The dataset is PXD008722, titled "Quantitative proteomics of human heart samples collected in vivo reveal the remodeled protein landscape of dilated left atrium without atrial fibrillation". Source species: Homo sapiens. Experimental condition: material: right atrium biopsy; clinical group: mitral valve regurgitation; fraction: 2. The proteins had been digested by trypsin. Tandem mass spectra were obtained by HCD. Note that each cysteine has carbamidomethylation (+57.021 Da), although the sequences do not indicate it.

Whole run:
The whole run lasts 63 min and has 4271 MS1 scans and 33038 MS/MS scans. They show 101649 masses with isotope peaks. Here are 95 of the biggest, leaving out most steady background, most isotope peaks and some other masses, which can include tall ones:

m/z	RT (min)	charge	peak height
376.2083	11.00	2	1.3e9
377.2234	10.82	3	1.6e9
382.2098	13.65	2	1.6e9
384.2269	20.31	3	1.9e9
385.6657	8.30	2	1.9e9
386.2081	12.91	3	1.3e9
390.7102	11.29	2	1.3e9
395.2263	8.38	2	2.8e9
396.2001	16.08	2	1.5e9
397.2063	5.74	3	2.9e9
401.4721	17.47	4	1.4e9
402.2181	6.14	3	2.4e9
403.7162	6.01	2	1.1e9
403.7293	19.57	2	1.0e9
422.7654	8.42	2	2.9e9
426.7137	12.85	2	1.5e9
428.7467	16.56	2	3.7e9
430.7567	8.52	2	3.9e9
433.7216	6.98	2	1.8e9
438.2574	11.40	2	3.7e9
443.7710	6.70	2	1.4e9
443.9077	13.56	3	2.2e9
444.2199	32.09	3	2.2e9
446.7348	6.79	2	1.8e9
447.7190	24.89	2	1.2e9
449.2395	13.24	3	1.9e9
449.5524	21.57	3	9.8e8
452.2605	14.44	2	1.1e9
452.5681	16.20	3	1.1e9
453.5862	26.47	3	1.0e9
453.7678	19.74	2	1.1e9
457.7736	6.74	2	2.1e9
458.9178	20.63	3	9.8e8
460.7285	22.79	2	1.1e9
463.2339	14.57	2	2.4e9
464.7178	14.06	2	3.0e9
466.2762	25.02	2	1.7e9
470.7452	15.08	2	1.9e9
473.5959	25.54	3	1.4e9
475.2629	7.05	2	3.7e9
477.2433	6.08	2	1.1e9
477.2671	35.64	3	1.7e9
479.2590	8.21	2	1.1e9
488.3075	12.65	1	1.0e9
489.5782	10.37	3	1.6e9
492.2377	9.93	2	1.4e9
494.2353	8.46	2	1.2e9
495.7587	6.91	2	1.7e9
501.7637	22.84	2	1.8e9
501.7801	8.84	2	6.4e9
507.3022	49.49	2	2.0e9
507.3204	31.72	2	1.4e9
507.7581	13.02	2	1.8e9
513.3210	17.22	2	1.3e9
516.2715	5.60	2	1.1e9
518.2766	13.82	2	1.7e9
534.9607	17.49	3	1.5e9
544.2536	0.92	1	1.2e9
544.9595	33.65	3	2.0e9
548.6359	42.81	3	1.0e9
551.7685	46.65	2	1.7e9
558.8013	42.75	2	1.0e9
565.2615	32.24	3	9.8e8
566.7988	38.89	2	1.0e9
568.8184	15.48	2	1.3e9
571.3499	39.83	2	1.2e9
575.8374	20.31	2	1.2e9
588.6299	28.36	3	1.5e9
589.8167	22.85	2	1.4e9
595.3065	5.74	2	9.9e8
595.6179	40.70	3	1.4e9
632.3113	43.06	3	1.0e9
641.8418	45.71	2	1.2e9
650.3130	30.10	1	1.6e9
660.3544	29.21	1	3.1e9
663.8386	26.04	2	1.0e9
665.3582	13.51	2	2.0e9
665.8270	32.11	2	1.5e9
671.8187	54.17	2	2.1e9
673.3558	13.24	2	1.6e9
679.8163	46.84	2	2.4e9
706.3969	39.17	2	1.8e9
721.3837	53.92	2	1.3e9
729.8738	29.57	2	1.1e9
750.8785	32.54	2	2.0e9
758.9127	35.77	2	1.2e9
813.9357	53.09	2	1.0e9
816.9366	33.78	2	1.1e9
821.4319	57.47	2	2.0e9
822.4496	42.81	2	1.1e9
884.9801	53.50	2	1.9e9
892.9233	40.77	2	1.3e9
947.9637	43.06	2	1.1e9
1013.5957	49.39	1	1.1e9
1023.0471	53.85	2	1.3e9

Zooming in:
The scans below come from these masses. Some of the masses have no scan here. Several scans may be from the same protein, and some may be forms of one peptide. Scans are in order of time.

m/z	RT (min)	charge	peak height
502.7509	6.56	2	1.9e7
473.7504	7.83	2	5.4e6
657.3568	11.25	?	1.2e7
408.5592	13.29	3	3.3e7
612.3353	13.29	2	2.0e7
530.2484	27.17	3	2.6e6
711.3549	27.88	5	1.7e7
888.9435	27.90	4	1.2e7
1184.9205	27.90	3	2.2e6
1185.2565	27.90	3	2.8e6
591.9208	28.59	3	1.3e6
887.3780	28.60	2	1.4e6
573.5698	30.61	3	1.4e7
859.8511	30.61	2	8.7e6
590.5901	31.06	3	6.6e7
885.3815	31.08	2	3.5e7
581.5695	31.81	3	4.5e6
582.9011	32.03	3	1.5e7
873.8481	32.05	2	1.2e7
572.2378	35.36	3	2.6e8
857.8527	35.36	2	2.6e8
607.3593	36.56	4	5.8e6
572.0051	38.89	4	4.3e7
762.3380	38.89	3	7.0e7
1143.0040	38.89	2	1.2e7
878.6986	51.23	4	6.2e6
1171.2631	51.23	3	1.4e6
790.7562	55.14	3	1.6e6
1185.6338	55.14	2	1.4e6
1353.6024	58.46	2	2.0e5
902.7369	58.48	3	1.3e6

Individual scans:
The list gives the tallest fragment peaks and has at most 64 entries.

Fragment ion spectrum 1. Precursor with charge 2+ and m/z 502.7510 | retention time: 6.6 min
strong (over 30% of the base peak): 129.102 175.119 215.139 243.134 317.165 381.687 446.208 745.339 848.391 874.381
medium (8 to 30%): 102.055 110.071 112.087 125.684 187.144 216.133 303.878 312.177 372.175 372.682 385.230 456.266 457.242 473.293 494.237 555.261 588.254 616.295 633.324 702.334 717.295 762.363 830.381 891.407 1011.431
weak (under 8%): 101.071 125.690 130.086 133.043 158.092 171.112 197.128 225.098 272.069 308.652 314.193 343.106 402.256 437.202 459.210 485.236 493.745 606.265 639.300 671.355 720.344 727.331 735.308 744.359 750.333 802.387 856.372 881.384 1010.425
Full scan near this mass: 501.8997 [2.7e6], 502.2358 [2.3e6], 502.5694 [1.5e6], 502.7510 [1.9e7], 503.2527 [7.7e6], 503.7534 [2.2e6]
Interpretation: IEECAARR (99%)
Protein: Methylmalonyl-CoA mutase, mitochondrial (MMUT, P22033)
Fragment matches: y1+ +R at 175.119, y3+ +AR at 402.256, y4+ +A at 473.293, y5+ +C at 633.324, y5++ at 317.165, y6+ +E at 762.363, y6++ at 381.687, y7+ +E at 891.407, y7++ at 446.208, b2+ +IE at 243.134, b3+ +E at 372.175, b7+ at 830.381, y1-NH3+ at 158.092, y2-NH3+ at 314.193, y3-NH3+ at 385.230, y4-NH3+ at 456.266, y5-NH3+ at 616.295, y5-NH3++ at 308.652, y6-H2O+ at 744.359, y6-NH3+ at 745.339, y6-H2O++ at 372.682, y7-NH3+ at 874.381, y7-H2O++ at 437.202, a2+ at 215.139, a7+ at 802.387, p-H2O++ at 493.745, p-NH3++ at 494.237, int. CAAR at 459.210, immonium E at 102.055, immonium R-NH3 at 112.087, immonium C(cam) at 133.043

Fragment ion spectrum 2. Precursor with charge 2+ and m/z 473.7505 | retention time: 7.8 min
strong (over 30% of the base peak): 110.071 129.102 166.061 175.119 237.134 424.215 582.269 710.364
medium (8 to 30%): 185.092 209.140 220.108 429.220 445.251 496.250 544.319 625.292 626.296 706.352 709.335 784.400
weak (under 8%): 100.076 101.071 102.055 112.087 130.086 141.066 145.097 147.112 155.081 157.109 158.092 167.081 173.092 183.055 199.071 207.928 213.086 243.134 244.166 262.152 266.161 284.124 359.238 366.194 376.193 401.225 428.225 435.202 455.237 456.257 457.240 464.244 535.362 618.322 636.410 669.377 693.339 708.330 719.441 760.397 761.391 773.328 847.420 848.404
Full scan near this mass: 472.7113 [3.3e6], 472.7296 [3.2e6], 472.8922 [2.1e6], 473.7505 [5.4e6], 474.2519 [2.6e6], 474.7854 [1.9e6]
Interpretation: VHKFMER (99%)
Protein: Methylmalonyl-CoA mutase, mitochondrial (MMUT, P22033)
Fragment matches: y1+ +R at 175.119, y3+ +ME at 435.202, y4+ +F at 582.269, y5+ +K at 710.364, y6+ +H at 847.420, y6++ at 424.215, b2+ +VH at 237.134, y1-H2O+ at 157.109, y1-NH3+ at 158.092, y5-NH3+ at 693.339, a2+ at 209.140, int. HK at 266.161, immonium E at 102.055, immonium H at 110.071, immonium R-NH3 at 112.087

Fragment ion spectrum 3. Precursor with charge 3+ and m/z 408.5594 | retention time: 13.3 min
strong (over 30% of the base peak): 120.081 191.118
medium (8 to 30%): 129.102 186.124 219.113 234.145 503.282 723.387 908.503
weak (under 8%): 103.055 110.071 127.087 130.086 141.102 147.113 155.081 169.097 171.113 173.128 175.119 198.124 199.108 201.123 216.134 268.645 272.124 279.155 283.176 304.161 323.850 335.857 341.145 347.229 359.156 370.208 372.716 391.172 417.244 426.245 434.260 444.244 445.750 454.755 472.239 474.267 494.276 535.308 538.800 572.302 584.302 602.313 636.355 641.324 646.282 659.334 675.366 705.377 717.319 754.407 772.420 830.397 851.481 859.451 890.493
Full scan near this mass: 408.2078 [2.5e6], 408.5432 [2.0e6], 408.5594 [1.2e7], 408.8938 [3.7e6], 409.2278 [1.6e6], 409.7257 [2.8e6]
Interpretation: FAPGKSTTSISK (99%)
Protein: LIM domain-binding protein 3 (LDB3, O75112)
Fragment matches: y1+ +K at 147.113, y2+ +S at 234.145, y3+ +I at 347.229, y4+ +S at 434.260, y5+ +T at 535.308, y6+ +T at 636.355, y7+ +S at 723.387, y8+ +K at 851.481, y8++ at 426.245, y9+ +G at 908.503, y9++ at 454.755, y10++ +P at 503.282, y10+++ at 335.857, y11++ +A at 538.800, b2+ +FA at 219.113, y1-H2O+ at 129.102, y1-NH3+ at 130.086, y2-H2O+ at 216.134, y7-H2O+ at 705.377, y9-H2O+ at 890.493, y9-H2O++ at 445.750, y10-H2O++ at 494.276, a2+ at 191.118, int. PG-CO at 127.087, int. AP-CO at 141.102, int. PG at 155.081, int. AP at 169.097, int. SI-CO at 173.128, int. GK at 186.124, int. SI at 201.123, int. PGK at 283.176, int. PGKS at 370.208, int. PGKSTT at 572.302, immonium F at 120.081

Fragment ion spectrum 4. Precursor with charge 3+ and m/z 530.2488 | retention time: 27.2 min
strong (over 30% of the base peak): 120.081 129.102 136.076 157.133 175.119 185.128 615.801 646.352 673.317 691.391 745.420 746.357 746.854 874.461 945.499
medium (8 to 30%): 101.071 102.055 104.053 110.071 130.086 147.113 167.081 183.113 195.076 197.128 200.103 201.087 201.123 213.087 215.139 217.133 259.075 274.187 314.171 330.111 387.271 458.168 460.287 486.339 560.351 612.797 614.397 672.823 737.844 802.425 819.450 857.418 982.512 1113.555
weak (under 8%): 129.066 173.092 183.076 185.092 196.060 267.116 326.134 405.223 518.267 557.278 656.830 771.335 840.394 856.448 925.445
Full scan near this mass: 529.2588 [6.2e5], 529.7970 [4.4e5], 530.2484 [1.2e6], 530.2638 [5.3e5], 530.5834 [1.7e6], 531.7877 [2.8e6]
Interpretation: EM(ox)AQMYQMSLRGK (99%)
Protein: LIM domain-binding protein 3 (LDB3, O75112)
Fragment matches: y1+ +K at 147.113, y5+ at 560.351, y6+ +M at 691.391, y7+ +Q at 819.450, y8+ +Y at 982.512, y9+ +M at 1113.555, y9++ at 557.278, y11++ +AQ at 656.830, y1-H2O+ at 129.102, y1-NH3+ at 130.086, y7-NH3+ at 802.425, y10-NH3++ at 612.797, b2-CH4SO+ at 213.087, b2-H2O+ at 259.075, b3-H2O+ at 330.111, b4-H2O+ at 458.168, a1+ at 102.055, immonium Q at 101.071, immonium M at 104.053, immonium Y at 136.076
Further peaks fit a co-eluting peptide: IAEVDASVVR, charge 2, m/z 529.80; its peaks: y1+ at 175.119, b2+ at 185.128, y2+ at 274.187, b3+ at 314.171, y4+ at 460.287, y6+ at 646.352, y7+ at 745.420, y8+ at 874.461, y9+ at 945.499

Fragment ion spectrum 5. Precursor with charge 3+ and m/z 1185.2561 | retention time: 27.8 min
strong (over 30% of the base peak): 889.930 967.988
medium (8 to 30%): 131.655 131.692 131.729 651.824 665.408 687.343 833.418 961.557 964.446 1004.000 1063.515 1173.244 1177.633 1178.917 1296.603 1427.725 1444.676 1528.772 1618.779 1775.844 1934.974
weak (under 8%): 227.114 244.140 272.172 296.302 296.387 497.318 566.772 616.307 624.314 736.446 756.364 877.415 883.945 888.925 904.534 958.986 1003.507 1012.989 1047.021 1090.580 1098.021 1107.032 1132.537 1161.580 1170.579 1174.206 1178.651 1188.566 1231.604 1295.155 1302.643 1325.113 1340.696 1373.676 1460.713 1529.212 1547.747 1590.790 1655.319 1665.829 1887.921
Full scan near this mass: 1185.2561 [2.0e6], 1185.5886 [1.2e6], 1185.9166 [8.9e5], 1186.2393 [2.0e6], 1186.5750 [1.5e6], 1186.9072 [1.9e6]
Interpretation: SRPQASSYSPAVAASSAPATHTSYSEGPAAPAPKPR via the M+1 peak (99%)
Protein: a variant or close relative of LIM domain-binding protein 3 (LDB3, O75112)
Fragment matches: y2+ +PR at 272.172, y4+ +PK at 497.318, y6+ +PA at 665.408, y7+ +A at 736.446, y9+ +PA at 904.534, y10+ +G at 961.557, y12+ +SE at 1177.633, y13+ +Y at 1340.696, y14+ +S at 1427.725, y15+ +T at 1528.772, y16+ +H at 1665.829, y16++ at 833.418, y17++ +T at 883.945, y19+ +PA at 1934.974, y19++ at 967.988, y20++ +A at 1003.507, y21++ +S at 1047.021, y24++ +AAS at 1161.580, y27++ +PAV at 1295.155, y34++ at 1655.319, b2+ +SR at 244.140, b8+ at 877.415, b9+ +S at 964.446, b11+ +PA at 1132.537, b11++ at 566.772, b12+ +V at 1231.604, b12++ at 616.307, b13+ +A at 1302.643, b13++ at 651.824, b14+ +A at 1373.676, b14++ at 687.343, b15+ +S at 1460.713, b16+ +S at 1547.747, b17+ +A at 1618.779, b20+ +PAT at 1887.921, b21++ +H at 1012.989, b22++ +T at 1063.515, b23++ +S at 1107.032, b24++ +Y at 1188.566, b26++ +SE at 1296.603, b27++ +G at 1325.113, b30++ +PAA at 1444.676, y19-H2O++ at 958.986, b2-NH3+ at 227.114, b23-H2O++ at 1098.021, a17+ at 1590.790, p-H2O+++ at 1178.917, y20++ isotope at 1004.000

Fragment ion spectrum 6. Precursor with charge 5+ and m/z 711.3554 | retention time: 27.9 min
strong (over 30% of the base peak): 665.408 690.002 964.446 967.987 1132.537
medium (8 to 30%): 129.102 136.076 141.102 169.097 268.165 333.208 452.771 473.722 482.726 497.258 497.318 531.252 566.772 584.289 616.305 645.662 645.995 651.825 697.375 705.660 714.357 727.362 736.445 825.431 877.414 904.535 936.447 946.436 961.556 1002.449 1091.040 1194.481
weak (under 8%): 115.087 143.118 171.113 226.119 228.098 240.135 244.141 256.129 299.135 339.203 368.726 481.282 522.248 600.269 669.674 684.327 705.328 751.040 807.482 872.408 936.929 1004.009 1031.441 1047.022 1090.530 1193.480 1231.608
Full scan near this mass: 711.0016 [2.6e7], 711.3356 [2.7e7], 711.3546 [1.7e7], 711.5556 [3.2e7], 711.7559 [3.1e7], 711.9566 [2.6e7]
Interpretation: SRPQASSYSPAVAASSAPATHTSYSEGPAAPAPKPR (90%)
Protein: a variant or close relative of LIM domain-binding protein 3 (LDB3, O75112)
Fragment matches: y4+ at 497.318, y6+ +PA at 665.408, y6++ at 333.208, y7+ +A at 736.445, y7++ at 368.726, y8+ +A at 807.482, y9+ +P at 904.535, y9++ at 452.771, y10+ +G at 961.556, y10++ at 481.282, y19++ at 967.987, y19+++ at 645.662, y21++ +SA at 1047.022, y22++ +S at 1090.530, y22+++ at 727.362, y23+++ +A at 751.040, b2+ +SR at 244.141, b7+ at 714.357, b8+ +Y at 877.414, b9+ +S at 964.446, b9++ at 482.726, b10++ +P at 531.252, b11+ +A at 1132.537, b11++ at 566.772, b12+ +V at 1231.608, b12++ at 616.305, b13++ +A at 651.825, b9-H2O+ at 946.436, b9-H2O++ at 473.722, b10-H2O++ at 522.248, a9+ at 936.447, int. PA-CO at 141.102, int. AV-CO at 143.118, int. PA at 169.097, int. AV at 171.113, int. PQ at 226.119, int. APA at 240.135, int. SPA at 256.129, int. PAV at 268.165, int. PAVA at 339.203, immonium Y at 136.076, y19+++ isotope at 645.995, y22++ isotope at 1091.040
Further peaks fit a co-eluting peptide: KMEGDLNEM(ox)EIQLSHANR, charge 3, m/z 711.00; its peaks: y4+ at 497.258, y5+ at 584.289, y6+ at 697.375, y7+ at 825.431, b10+ at 1193.480

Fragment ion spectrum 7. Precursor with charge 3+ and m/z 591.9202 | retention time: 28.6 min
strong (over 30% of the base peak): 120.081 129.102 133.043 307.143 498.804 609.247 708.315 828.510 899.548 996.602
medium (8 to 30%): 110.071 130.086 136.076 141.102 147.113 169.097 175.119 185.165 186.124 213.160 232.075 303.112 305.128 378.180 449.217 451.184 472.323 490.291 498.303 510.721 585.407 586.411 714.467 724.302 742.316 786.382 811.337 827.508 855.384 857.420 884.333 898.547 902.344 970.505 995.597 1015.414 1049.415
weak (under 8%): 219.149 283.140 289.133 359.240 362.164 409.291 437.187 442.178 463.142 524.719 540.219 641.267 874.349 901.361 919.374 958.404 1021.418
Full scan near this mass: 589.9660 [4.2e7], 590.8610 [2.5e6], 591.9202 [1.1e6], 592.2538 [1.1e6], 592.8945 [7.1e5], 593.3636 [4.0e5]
Interpretation: QTW(kyn)HTTCFVCAACK (85%)
Protein: LIM domain-binding protein 3 (LDB3, O75112)
Fragment matches: y1+ +K at 147.113, y2+ +C at 307.143, y3+ +A at 378.180, y4+ +A at 449.217, y5+ +C at 609.247, y5++ at 305.128, y6+ +V at 708.315, y7+ +F at 855.384, y8+ +C at 1015.414, b7+ at 919.374, y1-H2O+ at 129.102, y1-NH3+ at 130.086, y2-H2O+ at 289.133, b4-NH3+ at 540.219, b5-NH3+ at 641.267, b6-NH3+ at 742.316, b7-H2O+ at 901.361, b7-NH3+ at 902.344, b7-H2O++ at 451.184, b8-NH3+ at 1049.415, b8-H2O++ at 524.719, int. CAA at 303.112, int. CAAC at 463.142, immonium H at 110.071, immonium F at 120.081, immonium C(cam) at 133.043

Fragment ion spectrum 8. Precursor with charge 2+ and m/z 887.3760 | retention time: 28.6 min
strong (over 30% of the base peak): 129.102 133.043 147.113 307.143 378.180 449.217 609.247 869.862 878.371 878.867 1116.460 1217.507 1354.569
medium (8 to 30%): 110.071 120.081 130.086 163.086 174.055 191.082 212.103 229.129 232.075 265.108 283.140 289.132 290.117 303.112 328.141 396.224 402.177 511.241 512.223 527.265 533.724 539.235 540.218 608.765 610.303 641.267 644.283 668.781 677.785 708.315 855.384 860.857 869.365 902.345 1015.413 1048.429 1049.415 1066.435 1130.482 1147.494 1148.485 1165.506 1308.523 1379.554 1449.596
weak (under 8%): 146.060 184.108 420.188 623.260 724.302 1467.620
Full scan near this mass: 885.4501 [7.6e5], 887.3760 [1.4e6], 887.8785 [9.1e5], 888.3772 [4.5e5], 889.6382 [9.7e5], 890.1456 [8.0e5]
Same neutral mass as scan 7, in a different charge state and at about the same time. Recurring here: scan 7's y1+, y2+, y3+, y4+, y5+, y6+, y7+ and y8+.
Interpretation: QTW(kyn)HTTCFVCAACK (90%)
Protein: LIM domain-binding protein 3 (LDB3, O75112)
Fragment matches: y1+ +K at 147.113, y2+ +C at 307.143, y3+ +A at 378.180, y4+ +A at 449.217, y5+ +C at 609.247, y6+ +V at 708.315, y7+ +F at 855.384, y8+ +C at 1015.413, y9+ +T at 1116.460, y10+ +T at 1217.507, y11+ +H at 1354.569, y11++ at 677.785, b3+ +QTW(kyn) at 420.188, b8+ at 1066.435, b8++ at 533.724, b9+ +V at 1165.506, b12+ +CAA at 1467.620, y1-H2O+ at 129.102, y1-NH3+ at 130.086, y2-H2O+ at 289.132, y2-NH3+ at 290.117, y11-H2O++ at 668.781, b2-H2O+ at 212.103, b3-H2O+ at 402.177, b4-H2O+ at 539.235, b4-NH3+ at 540.218, b5-NH3+ at 641.267, b7-NH3+ at 902.345, b8-H2O+ at 1048.429, b8-NH3+ at 1049.415, b9-H2O+ at 1147.494, b9-NH3+ at 1148.485, b10-NH3+ at 1308.523, b11-NH3+ at 1379.554, b12-H2O+ at 1449.596, p-H2O++ at 878.371, p-NH3++ at 878.867, int. CA at 232.075, int. CAA at 303.112, int. W(kyn)H at 328.141, immonium H at 110.071, immonium F at 120.081, immonium C(cam) at 133.043

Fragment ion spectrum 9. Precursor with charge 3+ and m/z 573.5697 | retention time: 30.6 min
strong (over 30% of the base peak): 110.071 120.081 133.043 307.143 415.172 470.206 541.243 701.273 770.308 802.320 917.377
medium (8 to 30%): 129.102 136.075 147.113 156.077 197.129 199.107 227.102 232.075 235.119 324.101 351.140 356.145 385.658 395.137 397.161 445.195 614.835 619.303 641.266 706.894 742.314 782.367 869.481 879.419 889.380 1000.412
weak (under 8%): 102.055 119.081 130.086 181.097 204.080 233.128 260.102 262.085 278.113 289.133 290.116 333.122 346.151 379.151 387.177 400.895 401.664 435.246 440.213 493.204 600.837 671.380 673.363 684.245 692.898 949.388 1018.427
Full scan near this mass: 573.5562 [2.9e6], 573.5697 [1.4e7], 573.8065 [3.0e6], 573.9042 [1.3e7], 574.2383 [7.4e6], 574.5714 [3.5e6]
Interpretation: SW(kyn)HPEEFTCAYCK (90%)
Protein: LIM domain-binding protein 3 (LDB3, O75112)
Fragment matches: y1+ +K at 147.113, y2+ +C at 307.143, y3+ +Y at 470.206, y4+ +A at 541.243, y5+ +C at 701.273, y5++ at 351.140, y6+ +T at 802.320, y6++ at 401.664, y7+ +F at 949.388, b2+ +SW(kyn) at 278.113, b3+ +H at 415.172, b5+ +PE at 641.266, b6+ +E at 770.308, b6++ at 385.658, b7+ +F at 917.377, b8+ +T at 1018.427, y1-H2O+ at 129.102, y1-NH3+ at 130.086, y2-H2O+ at 289.133, y2-NH3+ at 290.116, y5-NH3+ at 684.245, b2-H2O+ at 260.102, b3-H2O+ at 397.161, b8-H2O+ at 1000.412, a3+ at 387.177, a6+ at 742.314, a7+ at 889.380, int. PE-CO at 199.107, int. CA-CO at 204.080, int. PE at 227.102, int. CA at 232.075, int. HP at 235.119, int. TC at 262.085, int. YC at 324.101, int. TCA at 333.122, int. PEE at 356.145, int. CAY at 395.137, int. HPEE at 493.204, immonium E at 102.055, immonium H at 110.071, immonium F at 120.081, immonium C(cam) at 133.043, immonium Y at 136.075

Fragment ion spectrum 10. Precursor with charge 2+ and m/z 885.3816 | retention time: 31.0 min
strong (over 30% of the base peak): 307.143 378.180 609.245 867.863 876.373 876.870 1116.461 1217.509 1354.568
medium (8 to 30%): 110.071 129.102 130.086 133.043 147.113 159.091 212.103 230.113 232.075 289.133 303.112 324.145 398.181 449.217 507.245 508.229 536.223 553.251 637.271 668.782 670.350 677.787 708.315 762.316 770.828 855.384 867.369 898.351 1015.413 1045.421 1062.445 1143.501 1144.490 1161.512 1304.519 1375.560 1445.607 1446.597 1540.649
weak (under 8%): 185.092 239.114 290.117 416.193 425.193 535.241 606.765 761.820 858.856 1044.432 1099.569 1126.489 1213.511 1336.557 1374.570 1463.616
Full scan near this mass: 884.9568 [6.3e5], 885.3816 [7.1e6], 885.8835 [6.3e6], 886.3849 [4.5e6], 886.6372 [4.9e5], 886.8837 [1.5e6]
Compared with scan 8, this peptide measures about 3.99 Da lighter. Shared peaks include that scan's y5+, y6+, y7+, y8+, y9+, y10+, y11+ and y11++. Moved by the same mass: scan 8's b3+ to 416.193, b8+ to 1062.445, b9+ to 1161.512, b12+ to 1463.616.
Interpretation: QTWHTTCFVCAACK (99%)
Protein: LIM domain-binding protein 3 (LDB3, O75112)
Fragment matches: y1+ +K at 147.113, y2+ +C at 307.143, y3+ +A at 378.180, y4+ +A at 449.217, y5+ +C at 609.245, y6+ +V at 708.315, y7+ +F at 855.384, y8+ +C at 1015.413, y9+ +T at 1116.461, y10+ +T at 1217.509, y11+ +H at 1354.568, y11++ at 677.787, y12+ +W at 1540.649, y12++ at 770.828, b2+ +QT at 230.113, b3+ +W at 416.193, b4+ +H at 553.251, b8+ at 1062.445, b9+ +V at 1161.512, b12+ +CAA at 1463.616, y1-H2O+ at 129.102, y1-NH3+ at 130.086, y2-H2O+ at 289.133, y2-NH3+ at 290.117, y11-H2O+ at 1336.557, y11-H2O++ at 668.782, y12-H2O++ at 761.820, y12-NH3++ at 762.316, b2-H2O+ at 212.103, b3-H2O+ at 398.181, b4-H2O+ at 535.241, b4-NH3+ at 536.223, b5-NH3+ at 637.271, b7-NH3+ at 898.351, b8-H2O+ at 1044.432, b8-NH3+ at 1045.421, b9-H2O+ at 1143.501, b9-NH3+ at 1144.490, b10-NH3+ at 1304.519, b11-H2O+ at 1374.570, b11-NH3+ at 1375.560, b12-H2O+ at 1445.607, b12-NH3+ at 1446.597, p-H2O++ at 876.373, p-NH3++ at 876.870, int. CA at 232.075, int. HT at 239.114, int. CAA at 303.112, int. WH at 324.145, int. TWH at 425.193, immonium H at 110.071, immonium C(cam) at 133.043, immonium W at 159.091

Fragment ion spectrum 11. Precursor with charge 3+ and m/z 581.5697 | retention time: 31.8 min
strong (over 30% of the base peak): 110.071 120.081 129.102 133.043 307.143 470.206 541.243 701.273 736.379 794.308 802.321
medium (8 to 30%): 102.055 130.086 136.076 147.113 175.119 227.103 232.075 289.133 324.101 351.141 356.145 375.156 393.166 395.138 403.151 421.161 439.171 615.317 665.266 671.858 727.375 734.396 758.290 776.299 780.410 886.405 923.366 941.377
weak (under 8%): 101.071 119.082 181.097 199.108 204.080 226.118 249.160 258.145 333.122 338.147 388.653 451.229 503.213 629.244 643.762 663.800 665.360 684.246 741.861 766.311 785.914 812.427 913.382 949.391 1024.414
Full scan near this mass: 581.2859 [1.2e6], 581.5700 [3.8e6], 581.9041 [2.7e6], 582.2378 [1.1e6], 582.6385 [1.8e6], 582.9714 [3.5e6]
Compared with scan 9, the neutral mass is about 24.00 Da heavier. Recurring here: scan 9's y1+, y2+, y3+, y4+, y5+, y5++, y6+ and y7+. Shifted by that mass: that scan's b3+ to 439.171, b5+ to 665.266, b6+ to 794.308, b7+ to 941.377.
Interpretation: (fo)-SWHPEEFTCAYCK (80%)
Protein: LIM domain-binding protein 3 (LDB3, O75112), if the peptide is right
Fragment matches: y1+ +K at 147.113, y2+ +C at 307.143, y3+ +Y at 470.206, y4+ +A at 541.243, y5+ +C at 701.273, y5++ at 351.141, y6+ +T at 802.321, y7+ +F at 949.391, b3+ +(fo)-SWH at 439.171, b5+ +PE at 665.266, b6+ +E at 794.308, b7+ +F at 941.377, y1-H2O+ at 129.102, y1-NH3+ at 130.086, y2-H2O+ at 289.133, y5-NH3+ at 684.246, y10-H2O++ at 643.762, b3-H2O+ at 421.161, b6-H2O+ at 776.299, b6-H2O++ at 388.653, b7-H2O+ at 923.366, b8-H2O+ at 1024.414, a6+ at 766.311, a7+ at 913.382, int. PE-CO at 199.108, int. CA-CO at 204.080, int. PE at 227.103, int. CA at 232.075, int. YC at 324.101, int. TCA at 333.122, int. PEE at 356.145, int. CAY at 395.138, int. PEEF at 503.213, immonium E at 102.055, immonium H at 110.071, immonium F at 120.081, immonium C(cam) at 133.043, immonium Y at 136.076

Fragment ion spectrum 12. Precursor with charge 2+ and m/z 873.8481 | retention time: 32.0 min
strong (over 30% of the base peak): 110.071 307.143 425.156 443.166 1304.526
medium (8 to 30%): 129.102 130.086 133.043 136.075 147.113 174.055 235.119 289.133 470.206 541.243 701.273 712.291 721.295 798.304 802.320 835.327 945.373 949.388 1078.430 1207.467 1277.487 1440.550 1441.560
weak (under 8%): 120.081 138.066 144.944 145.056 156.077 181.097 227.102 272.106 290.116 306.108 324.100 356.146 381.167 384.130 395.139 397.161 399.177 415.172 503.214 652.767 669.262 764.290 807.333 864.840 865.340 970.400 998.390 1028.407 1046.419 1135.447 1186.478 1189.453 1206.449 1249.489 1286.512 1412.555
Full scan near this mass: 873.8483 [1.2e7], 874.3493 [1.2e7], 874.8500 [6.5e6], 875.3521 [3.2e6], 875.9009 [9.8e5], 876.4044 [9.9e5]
Compared with scan 9, this peptide measures about 27.99 Da heavier. Shared peaks include that scan's y1+, y2+, y3+, y4+, y5+, y6+ and y7+. Moved by the same mass: that scan's b2+ to 306.108, b3+ to 443.166, b5+ to 669.262, b6+ to 798.304, b7+ to 945.373.
Interpretation: SW(diox)HPEEFTCAYCK (90%)
Protein: LIM domain-binding protein 3 (LDB3, O75112)
Fragment matches: y1+ +K at 147.113, y2+ +C at 307.143, y3+ +Y at 470.206, y4+ +A at 541.243, y5+ +C at 701.273, y6+ +T at 802.320, y7+ +F at 949.388, y8+ +E at 1078.430, y9+ +E at 1207.467, y10+ +P at 1304.526, y10++ at 652.767, y11++ +H at 721.295, b2+ +SW(diox) at 306.108, b3+ +H at 443.166, b5+ +PE at 669.262, b6+ +E at 798.304, b7+ +F at 945.373, b8+ +T at 1046.419, b9+ +C at 1206.449, b10+ +A at 1277.487, b11+ +Y at 1440.550, y1-H2O+ at 129.102, y1-NH3+ at 130.086, y2-H2O+ at 289.133, y2-NH3+ at 290.116, y9-H2O+ at 1189.453, y10-H2O+ at 1286.512, y11-H2O++ at 712.291, b3-H2O+ at 425.156, b8-H2O+ at 1028.407, a3+ at 415.172, a10+ at 1249.489, a11+ at 1412.555, p-H2O++ at 864.840, p-NH3++ at 865.340, int. PE at 227.102, int. HP at 235.119, int. YC at 324.100, int. PEE at 356.146, int. CAY at 395.139, int. PEEF at 503.214, int. PEEFTC at 764.290, immonium H at 110.071, immonium F at 120.081, immonium C(cam) at 133.043, immonium Y at 136.075, b11+ isotope at 1441.560

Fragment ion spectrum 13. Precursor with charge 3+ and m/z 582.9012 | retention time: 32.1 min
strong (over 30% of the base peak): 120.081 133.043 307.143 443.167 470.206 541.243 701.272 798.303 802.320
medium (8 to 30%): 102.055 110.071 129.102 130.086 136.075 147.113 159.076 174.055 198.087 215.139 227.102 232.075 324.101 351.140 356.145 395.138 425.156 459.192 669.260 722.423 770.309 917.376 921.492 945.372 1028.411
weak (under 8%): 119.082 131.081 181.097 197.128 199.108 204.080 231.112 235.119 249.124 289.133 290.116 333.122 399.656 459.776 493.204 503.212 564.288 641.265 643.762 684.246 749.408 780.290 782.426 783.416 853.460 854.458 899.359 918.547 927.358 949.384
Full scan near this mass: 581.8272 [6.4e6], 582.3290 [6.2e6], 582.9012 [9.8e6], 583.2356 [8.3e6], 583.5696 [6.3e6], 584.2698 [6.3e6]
Same neutral mass as scan 12, at another charge and at about the same time. Shared peaks include that scan's b7+, y1+, y2+, y3+, y4+, y5+, y6+ and y7+.
Interpretation: SW(diox)HPEEFTCAYCK (85%)
Protein: LIM domain-binding protein 3 (LDB3, O75112)
Fragment matches: y1+ +K at 147.113, y2+ +C at 307.143, y3+ +Y at 470.206, y4+ +A at 541.243, y5+ +C at 701.272, y5++ at 351.140, y6+ +T at 802.320, y7+ +F at 949.384, b3+ +SW(diox)H at 443.167, b5+ +PE at 669.260, b6+ +E at 798.303, b6++ at 399.656, b7+ +F at 945.372, y1-H2O+ at 129.102, y1-NH3+ at 130.086, y2-H2O+ at 289.133, y2-NH3+ at 290.116, y5-NH3+ at 684.246, y10-H2O++ at 643.762, b3-H2O+ at 425.156, b6-H2O+ at 780.290, b7-H2O+ at 927.358, b8-H2O+ at 1028.411, a5+ at 641.265, a6+ at 770.309, a7+ at 917.376, int. PE-CO at 199.108, int. CA-CO at 204.080, int. PE at 227.102, int. FT-H2O at 231.112, int. CA at 232.075, int. HP at 235.119, int. FT at 249.124, int. YC at 324.101, int. TCA at 333.122, int. PEE at 356.145, int. CAY at 395.138, int. HPEE at 493.204, int. PEEF at 503.212, immonium E at 102.055, immonium H at 110.071, immonium F at 120.081, immonium C(cam) at 133.043, immonium Y at 136.075

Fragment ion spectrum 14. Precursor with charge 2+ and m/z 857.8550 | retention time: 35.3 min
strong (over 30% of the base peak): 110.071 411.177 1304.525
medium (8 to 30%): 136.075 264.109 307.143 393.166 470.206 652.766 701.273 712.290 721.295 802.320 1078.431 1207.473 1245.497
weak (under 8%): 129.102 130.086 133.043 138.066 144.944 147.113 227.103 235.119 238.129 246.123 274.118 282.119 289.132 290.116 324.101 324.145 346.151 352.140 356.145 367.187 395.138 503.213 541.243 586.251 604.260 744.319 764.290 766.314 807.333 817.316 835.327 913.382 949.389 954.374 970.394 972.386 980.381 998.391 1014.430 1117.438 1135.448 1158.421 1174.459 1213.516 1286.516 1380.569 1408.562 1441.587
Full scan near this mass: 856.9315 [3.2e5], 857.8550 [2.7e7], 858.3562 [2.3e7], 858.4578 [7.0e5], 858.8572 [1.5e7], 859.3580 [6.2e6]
Relative to scan 9, this peptide measures about 3.99 Da lighter. Recurring here: that scan's y1+, y2+, y3+, y4+, y5+, y6+ and y7+. Shifted by that mass: that scan's b2+ to 274.118, b3+ to 411.177, b6+ to 766.314, b7+ to 913.382, b8+ to 1014.430.
Interpretation: SWHPEEFTCAYCK (99%)
Protein: LIM domain-binding protein 3 (LDB3, O75112)
Fragment matches: y1+ +K at 147.113, y2+ +C at 307.143, y3+ +Y at 470.206, y4+ +A at 541.243, y5+ +C at 701.273, y6+ +T at 802.320, y7+ +F at 949.389, y8+ +E at 1078.431, y9+ +E at 1207.473, y10+ +P at 1304.525, y10++ at 652.766, y11+ +H at 1441.587, y11++ at 721.295, b2+ +SW at 274.118, b3+ +H at 411.177, b6+ +PEE at 766.314, b7+ +F at 913.382, b8+ +T at 1014.430, b9+ +C at 1174.459, b10+ +A at 1245.497, b11+ +Y at 1408.562, y1-H2O+ at 129.102, y1-NH3+ at 130.086, y2-H2O+ at 289.132, y2-NH3+ at 290.116, y10-H2O+ at 1286.516, y11-H2O++ at 712.290, b3-H2O+ at 393.166, a2+ at 246.123, a11+ at 1380.569, int. PE at 227.103, int. HP at 235.119, int. YC at 324.101, int. WH at 324.145, int. PEE at 356.145, int. CAY at 395.138, int. PEEF at 503.213, int. PEEFT at 604.260, int. PEEFTC at 764.290, immonium H at 110.071, immonium C(cam) at 133.043, immonium Y at 136.075

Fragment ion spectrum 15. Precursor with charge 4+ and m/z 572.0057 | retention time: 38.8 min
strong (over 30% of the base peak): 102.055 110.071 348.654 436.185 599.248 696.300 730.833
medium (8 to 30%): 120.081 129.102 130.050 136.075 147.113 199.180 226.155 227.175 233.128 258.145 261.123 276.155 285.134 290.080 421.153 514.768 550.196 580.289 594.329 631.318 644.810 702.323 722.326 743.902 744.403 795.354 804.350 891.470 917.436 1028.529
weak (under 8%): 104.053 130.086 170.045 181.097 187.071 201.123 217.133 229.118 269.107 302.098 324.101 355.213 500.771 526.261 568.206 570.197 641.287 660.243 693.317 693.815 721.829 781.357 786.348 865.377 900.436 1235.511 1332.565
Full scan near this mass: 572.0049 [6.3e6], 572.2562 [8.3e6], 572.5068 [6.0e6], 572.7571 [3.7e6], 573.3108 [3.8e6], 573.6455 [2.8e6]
Interpretation: KPFGNSLFHMEDGEPYCEK (99%)
Protein: LIM domain-binding protein 3 (LDB3, O75112)
Fragment matches: y1+ +K at 147.113, y2+ +E at 276.155, y3+ +C at 436.185, y4+ +Y at 599.248, y5+ +P at 696.300, y5++ at 348.654, b2+ +KP at 226.155, b6+ at 631.318, b7+ +L at 744.403, b8+ +F at 891.470, b9+ +H at 1028.529, b9++ at 514.768, b10++ +M at 580.289, b11++ +E at 644.810, b12++ +D at 702.323, b13++ +G at 730.833, b14++ +E at 795.354, y1-H2O+ at 129.102, y1-NH3+ at 130.086, y2-H2O+ at 258.145, b3-H2O+ at 355.213, b12-H2O++ at 693.317, b12-NH3++ at 693.815, b13-H2O++ at 721.829, b13-NH3++ at 722.326, b14-H2O++ at 786.348, int. GE at 187.071, int. SL at 201.123, int. PY-CO at 233.128, int. PY at 261.123, int. HM at 269.107, int. FH at 285.134, int. CE at 290.080, int. EDG at 302.098, int. YC at 324.101, int. PYC at 421.153, int. EPYC at 550.196, immonium E at 102.055, immonium M at 104.053, immonium H at 110.071, immonium F at 120.081, immonium Y at 136.075

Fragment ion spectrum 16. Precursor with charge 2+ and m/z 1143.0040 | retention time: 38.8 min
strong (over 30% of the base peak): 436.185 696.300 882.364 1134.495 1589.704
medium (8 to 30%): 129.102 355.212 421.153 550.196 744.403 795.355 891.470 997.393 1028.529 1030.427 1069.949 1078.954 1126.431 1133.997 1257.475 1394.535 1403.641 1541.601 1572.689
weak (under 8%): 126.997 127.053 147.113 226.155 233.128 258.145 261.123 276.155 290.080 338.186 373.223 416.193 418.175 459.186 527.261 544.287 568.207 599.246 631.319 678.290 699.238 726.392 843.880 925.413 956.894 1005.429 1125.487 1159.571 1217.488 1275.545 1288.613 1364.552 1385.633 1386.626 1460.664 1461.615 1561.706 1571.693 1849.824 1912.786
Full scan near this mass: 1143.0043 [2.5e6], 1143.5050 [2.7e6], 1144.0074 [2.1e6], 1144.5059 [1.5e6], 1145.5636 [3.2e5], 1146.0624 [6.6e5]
Same neutral mass as scan 15, in a different charge state and at about the same time. Recurring here: that scan's b8+, b9+, b14++, y1+, y2+, y3+, y4+ and y5+.
Interpretation: KPFGNSLFHMEDGEPYCEK (99%)
Protein: LIM domain-binding protein 3 (LDB3, O75112)
Fragment matches: y1+ +K at 147.113, y2+ +E at 276.155, y3+ +C at 436.185, y4+ +Y at 599.246, y5+ +P at 696.300, y7+ +GE at 882.364, y8+ +D at 997.393, y9+ +E at 1126.431, y10+ +M at 1257.475, y11+ +H at 1394.535, y12+ +F at 1541.601, y16+ at 1912.786, y16++ at 956.894, y17++ +F at 1030.427, y18++ +P at 1078.954, b2+ +KP at 226.155, b3+ +F at 373.223, b5+ +GN at 544.287, b6+ +S at 631.319, b7+ +L at 744.403, b8+ +F at 891.470, b9+ +H at 1028.529, b10+ +M at 1159.571, b11+ +E at 1288.613, b12+ +D at 1403.641, b13+ +G at 1460.664, b14+ +E at 1589.704, b14++ at 795.355, b15++ +P at 843.880, b16+ +Y at 1849.824, b16++ at 925.413, b17++ +C at 1005.429, b18++ +E at 1069.949, y1-H2O+ at 129.102, y2-H2O+ at 258.145, y3-H2O+ at 418.175, y5-H2O+ at 678.290, b3-H2O+ at 355.212, b5-NH3+ at 527.261, b7-H2O+ at 726.392, b12-H2O+ at 1385.633, b14-H2O+ at 1571.693, b14-NH3+ at 1572.689, a14+ at 1561.706, p-H2O++ at 1133.997, p-NH3++ at 1134.495, int. PY-CO at 233.128, int. PY at 261.123, int. CE at 290.080, int. PFGN at 416.193, int. PYC at 421.153, int. EPYC at 550.196, b12-H2O+ isotope at 1386.626

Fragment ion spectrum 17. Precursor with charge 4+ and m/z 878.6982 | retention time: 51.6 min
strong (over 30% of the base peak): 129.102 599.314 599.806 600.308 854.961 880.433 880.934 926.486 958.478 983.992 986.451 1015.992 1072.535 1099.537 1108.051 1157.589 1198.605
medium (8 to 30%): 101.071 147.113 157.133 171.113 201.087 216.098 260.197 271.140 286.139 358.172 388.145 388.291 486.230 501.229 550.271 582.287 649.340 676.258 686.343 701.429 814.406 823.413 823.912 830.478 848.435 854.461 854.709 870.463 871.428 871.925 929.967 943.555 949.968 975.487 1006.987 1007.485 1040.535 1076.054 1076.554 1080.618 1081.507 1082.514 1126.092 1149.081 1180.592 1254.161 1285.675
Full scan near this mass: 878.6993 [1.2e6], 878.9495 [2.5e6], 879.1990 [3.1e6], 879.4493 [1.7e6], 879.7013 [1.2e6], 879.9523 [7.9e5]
Interpretation: AAQSQLSQGDLVVAIDGVNTDTM(ox)THLEAQNKIK (99%)
Protein: LIM domain-binding protein 3 (LDB3, O75112)
Fragment matches: y1+ +K at 147.113, y2+ +I at 260.197, y3+ +K at 388.291, y6+ +AQN at 701.429, y7+ +E at 830.478, y8+ +L at 943.555, y9+ +H at 1080.618, y14++ at 823.413, y15++ +N at 880.433, y16++ +V at 929.967, y17++ +G at 958.478, y18++ +D at 1015.992, y19++ +I at 1072.535, y20++ +A at 1108.051, y21++ +V at 1157.589, b3+ +AAQ at 271.140, b4+ +S at 358.172, b5+ +Q at 486.230, b6+ +L at 599.314, b7+ +S at 686.343, b8+ +Q at 814.406, b9+ +G at 871.428, b10+ +D at 986.451, b11+ +L at 1099.537, b12+ +V at 1198.605, y1-H2O+ at 129.102, y15-CH4SO++ at 848.435, y15-NH3++ at 871.925, y17-CH4SO++ at 926.486, y17-NH3++ at 949.968, y18-CH4SO++ at 983.992, y18-H2O++ at 1006.987, y18-NH3++ at 1007.485, y19-CH4SO++ at 1040.535, y20-CH4SO++ at 1076.054, y21-NH3++ at 1149.081, b6-NH3+ at 582.287, b11-NH3+ at 1082.514, b12-H2O+ at 1180.592, int. VA at 171.113, int. EA at 201.087, int. QS at 216.098, int. GDL at 286.139, int. SQGD at 388.145, immonium Q at 101.071, y14++ isotope at 823.912, y15++ isotope at 880.934, y20-CH4SO++ isotope at 1076.554

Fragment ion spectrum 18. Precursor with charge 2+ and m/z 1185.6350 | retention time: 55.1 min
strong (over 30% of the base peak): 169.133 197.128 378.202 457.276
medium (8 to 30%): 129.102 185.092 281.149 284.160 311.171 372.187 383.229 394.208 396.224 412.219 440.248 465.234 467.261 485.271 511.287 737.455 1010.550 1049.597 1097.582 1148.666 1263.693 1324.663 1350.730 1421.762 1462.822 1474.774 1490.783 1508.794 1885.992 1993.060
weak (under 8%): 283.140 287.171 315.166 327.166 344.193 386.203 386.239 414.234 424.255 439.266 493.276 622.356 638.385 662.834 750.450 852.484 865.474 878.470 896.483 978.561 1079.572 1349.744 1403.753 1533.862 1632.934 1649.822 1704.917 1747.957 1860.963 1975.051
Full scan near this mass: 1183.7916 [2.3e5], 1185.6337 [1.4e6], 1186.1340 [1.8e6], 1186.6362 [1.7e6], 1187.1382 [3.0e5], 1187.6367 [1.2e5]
Interpretation: ASGVGLPGGSLPIKDLAVDSASPVY (99%)
Protein: LIM domain-binding protein 3 (LDB3, O75112)
Fragment matches: y2+ +VY at 281.149, y3+ +P at 378.202, y4+ +S at 465.234, y14+ at 1474.774, y19+ at 1885.992, b4+ at 315.166, b5+ +G at 372.187, b6+ +L at 485.271, b11+ at 896.483, b15+ at 1349.744, b16+ +L at 1462.822, b17+ +A at 1533.862, b18+ +V at 1632.934, b19+ +D at 1747.957, b22+ +SAS at 1993.060, y23-H2O++ at 1097.582, b6-H2O+ at 467.261, b11-H2O+ at 878.470, b19-H2O++ at 865.474, b22-H2O+ at 1975.051, a4+ at 287.171, a5+ at 344.193, a6+ at 457.276, int. SPV at 284.160, int. PGGSL at 412.219, int. PIKDLA at 638.385

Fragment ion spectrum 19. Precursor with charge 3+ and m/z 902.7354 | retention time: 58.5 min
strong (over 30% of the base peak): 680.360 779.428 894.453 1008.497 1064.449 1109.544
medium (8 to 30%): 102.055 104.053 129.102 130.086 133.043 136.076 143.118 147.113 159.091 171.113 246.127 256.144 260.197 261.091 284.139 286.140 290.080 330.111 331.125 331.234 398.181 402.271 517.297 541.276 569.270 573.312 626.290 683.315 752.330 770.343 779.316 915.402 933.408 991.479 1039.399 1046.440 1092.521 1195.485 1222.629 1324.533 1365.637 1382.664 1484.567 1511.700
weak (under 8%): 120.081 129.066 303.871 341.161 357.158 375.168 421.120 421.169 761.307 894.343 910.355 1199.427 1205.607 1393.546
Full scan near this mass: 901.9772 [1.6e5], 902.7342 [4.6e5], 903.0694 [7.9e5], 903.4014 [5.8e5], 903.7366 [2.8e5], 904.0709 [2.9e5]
Interpretation: VADPWGGSYMMECLTNDVYDAALK (99%)
Protein: Methylmalonyl-CoA mutase, mitochondrial (MMUT, P22033)
Fragment matches: y1+ +K at 147.113, y2+ +L at 260.197, y3+ +A at 331.234, y4+ +A at 402.271, y5+ +D at 517.297, y6+ +Y at 680.360, y7+ +V at 779.428, y8+ +D at 894.453, y9+ +N at 1008.497, y10+ +T at 1109.544, y11+ +L at 1222.629, y12+ +C at 1382.664, y13+ +E at 1511.700, b2+ +VA at 171.113, b3+ +D at 286.140, b5+ +PW at 569.270, b6+ +G at 626.290, b7+ +G at 683.315, b8+ +S at 770.343, b9+ +Y at 933.408, b10+ +M at 1064.449, b11+ +M at 1195.485, b12+ +E at 1324.533, b13+ +C at 1484.567, y1-H2O+ at 129.102, y1-NH3+ at 130.086, y9-NH3+ at 991.479, y10-NH3+ at 1092.521, y11-NH3+ at 1205.607, y12-NH3+ at 1365.637, b8-H2O+ at 752.330, b9-H2O+ at 915.402, b10-H2O+ at 1046.440, a2+ at 143.118, a5+ at 541.276, int. PW-CO at 256.144, int. ME at 261.091, int. PW at 284.139, int. EC at 290.080, int. TND at 331.125, int. PWG at 341.161, int. CLT-H2O at 357.158, int. CLT at 375.168, int. PWGG at 398.181, int. MEC at 421.120, int. YDAA at 421.169, immonium E at 102.055, immonium M at 104.053, immonium C(cam) at 133.043, immonium Y at 136.076, immonium W at 159.091

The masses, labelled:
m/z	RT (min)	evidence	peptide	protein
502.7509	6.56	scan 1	IEECAARR	MMUT
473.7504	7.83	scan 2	VHKFMER	MMUT
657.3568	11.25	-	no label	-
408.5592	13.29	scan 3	FAPGKSTTSISK	LDB3
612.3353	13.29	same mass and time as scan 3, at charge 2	FAPGKSTTSISK	LDB3
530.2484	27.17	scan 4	EM(ox)AQMYQMSLRGK	LDB3
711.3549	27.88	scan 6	SRPQASSYSPAVAASSAPATHTSYSEGPAAPAPKPR	a variant or close relative of LDB3
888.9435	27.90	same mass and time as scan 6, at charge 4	SRPQASSYSPAVAASSAPATHTSYSEGPAAPAPKPR	a variant or close relative of LDB3
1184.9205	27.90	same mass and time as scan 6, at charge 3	SRPQASSYSPAVAASSAPATHTSYSEGPAAPAPKPR	a variant or close relative of LDB3
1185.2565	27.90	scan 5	SRPQASSYSPAVAASSAPATHTSYSEGPAAPAPKPR via the M+1 peak	a variant or close relative of LDB3
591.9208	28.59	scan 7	QTW(kyn)HTTCFVCAACK	LDB3
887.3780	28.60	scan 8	QTW(kyn)HTTCFVCAACK	LDB3
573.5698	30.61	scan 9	SW(kyn)HPEEFTCAYCK	LDB3
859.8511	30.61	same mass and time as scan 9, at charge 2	SW(kyn)HPEEFTCAYCK	LDB3
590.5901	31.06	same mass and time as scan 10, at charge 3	QTWHTTCFVCAACK	LDB3
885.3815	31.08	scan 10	QTWHTTCFVCAACK	LDB3
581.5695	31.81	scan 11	(fo)-SWHPEEFTCAYCK (uncertain)	LDB3, if the peptide is right
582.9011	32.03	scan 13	SW(diox)HPEEFTCAYCK	LDB3
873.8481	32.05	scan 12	SW(diox)HPEEFTCAYCK	LDB3
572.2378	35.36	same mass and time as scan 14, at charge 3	SWHPEEFTCAYCK	LDB3
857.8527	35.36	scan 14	SWHPEEFTCAYCK	LDB3
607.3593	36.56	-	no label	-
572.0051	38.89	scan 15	KPFGNSLFHMEDGEPYCEK	LDB3
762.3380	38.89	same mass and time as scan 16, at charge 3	KPFGNSLFHMEDGEPYCEK	LDB3
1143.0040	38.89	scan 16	KPFGNSLFHMEDGEPYCEK	LDB3
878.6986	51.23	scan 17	AAQSQLSQGDLVVAIDGVNTDTM(ox)THLEAQNKIK	LDB3
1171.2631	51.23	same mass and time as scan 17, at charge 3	AAQSQLSQGDLVVAIDGVNTDTM(ox)THLEAQNKIK	LDB3
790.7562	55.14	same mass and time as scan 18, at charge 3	ASGVGLPGGSLPIKDLAVDSASPVY	LDB3
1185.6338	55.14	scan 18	ASGVGLPGGSLPIKDLAVDSASPVY	LDB3
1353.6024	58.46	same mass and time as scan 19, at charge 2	VADPWGGSYMMECLTNDVYDAALK	MMUT
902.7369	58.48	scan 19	VADPWGGSYMMECLTNDVYDAALK	MMUT

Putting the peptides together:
- Scans 1, 2 and 19: 3 peptides of Methylmalonyl-CoA mutase, mitochondrial (MMUT, P22033). These scans cover residues 421-444, 468-475 and 604-610 of its 750 residues.
- Scans 3, 4, 5, 6, 7, 8, 9, 10, 12, 13, 14, 15, 16, 17 and 18: 8 peptides of LIM domain-binding protein 3 (LDB3, O75112) or of its close relatives. Scan 11 may belong here too.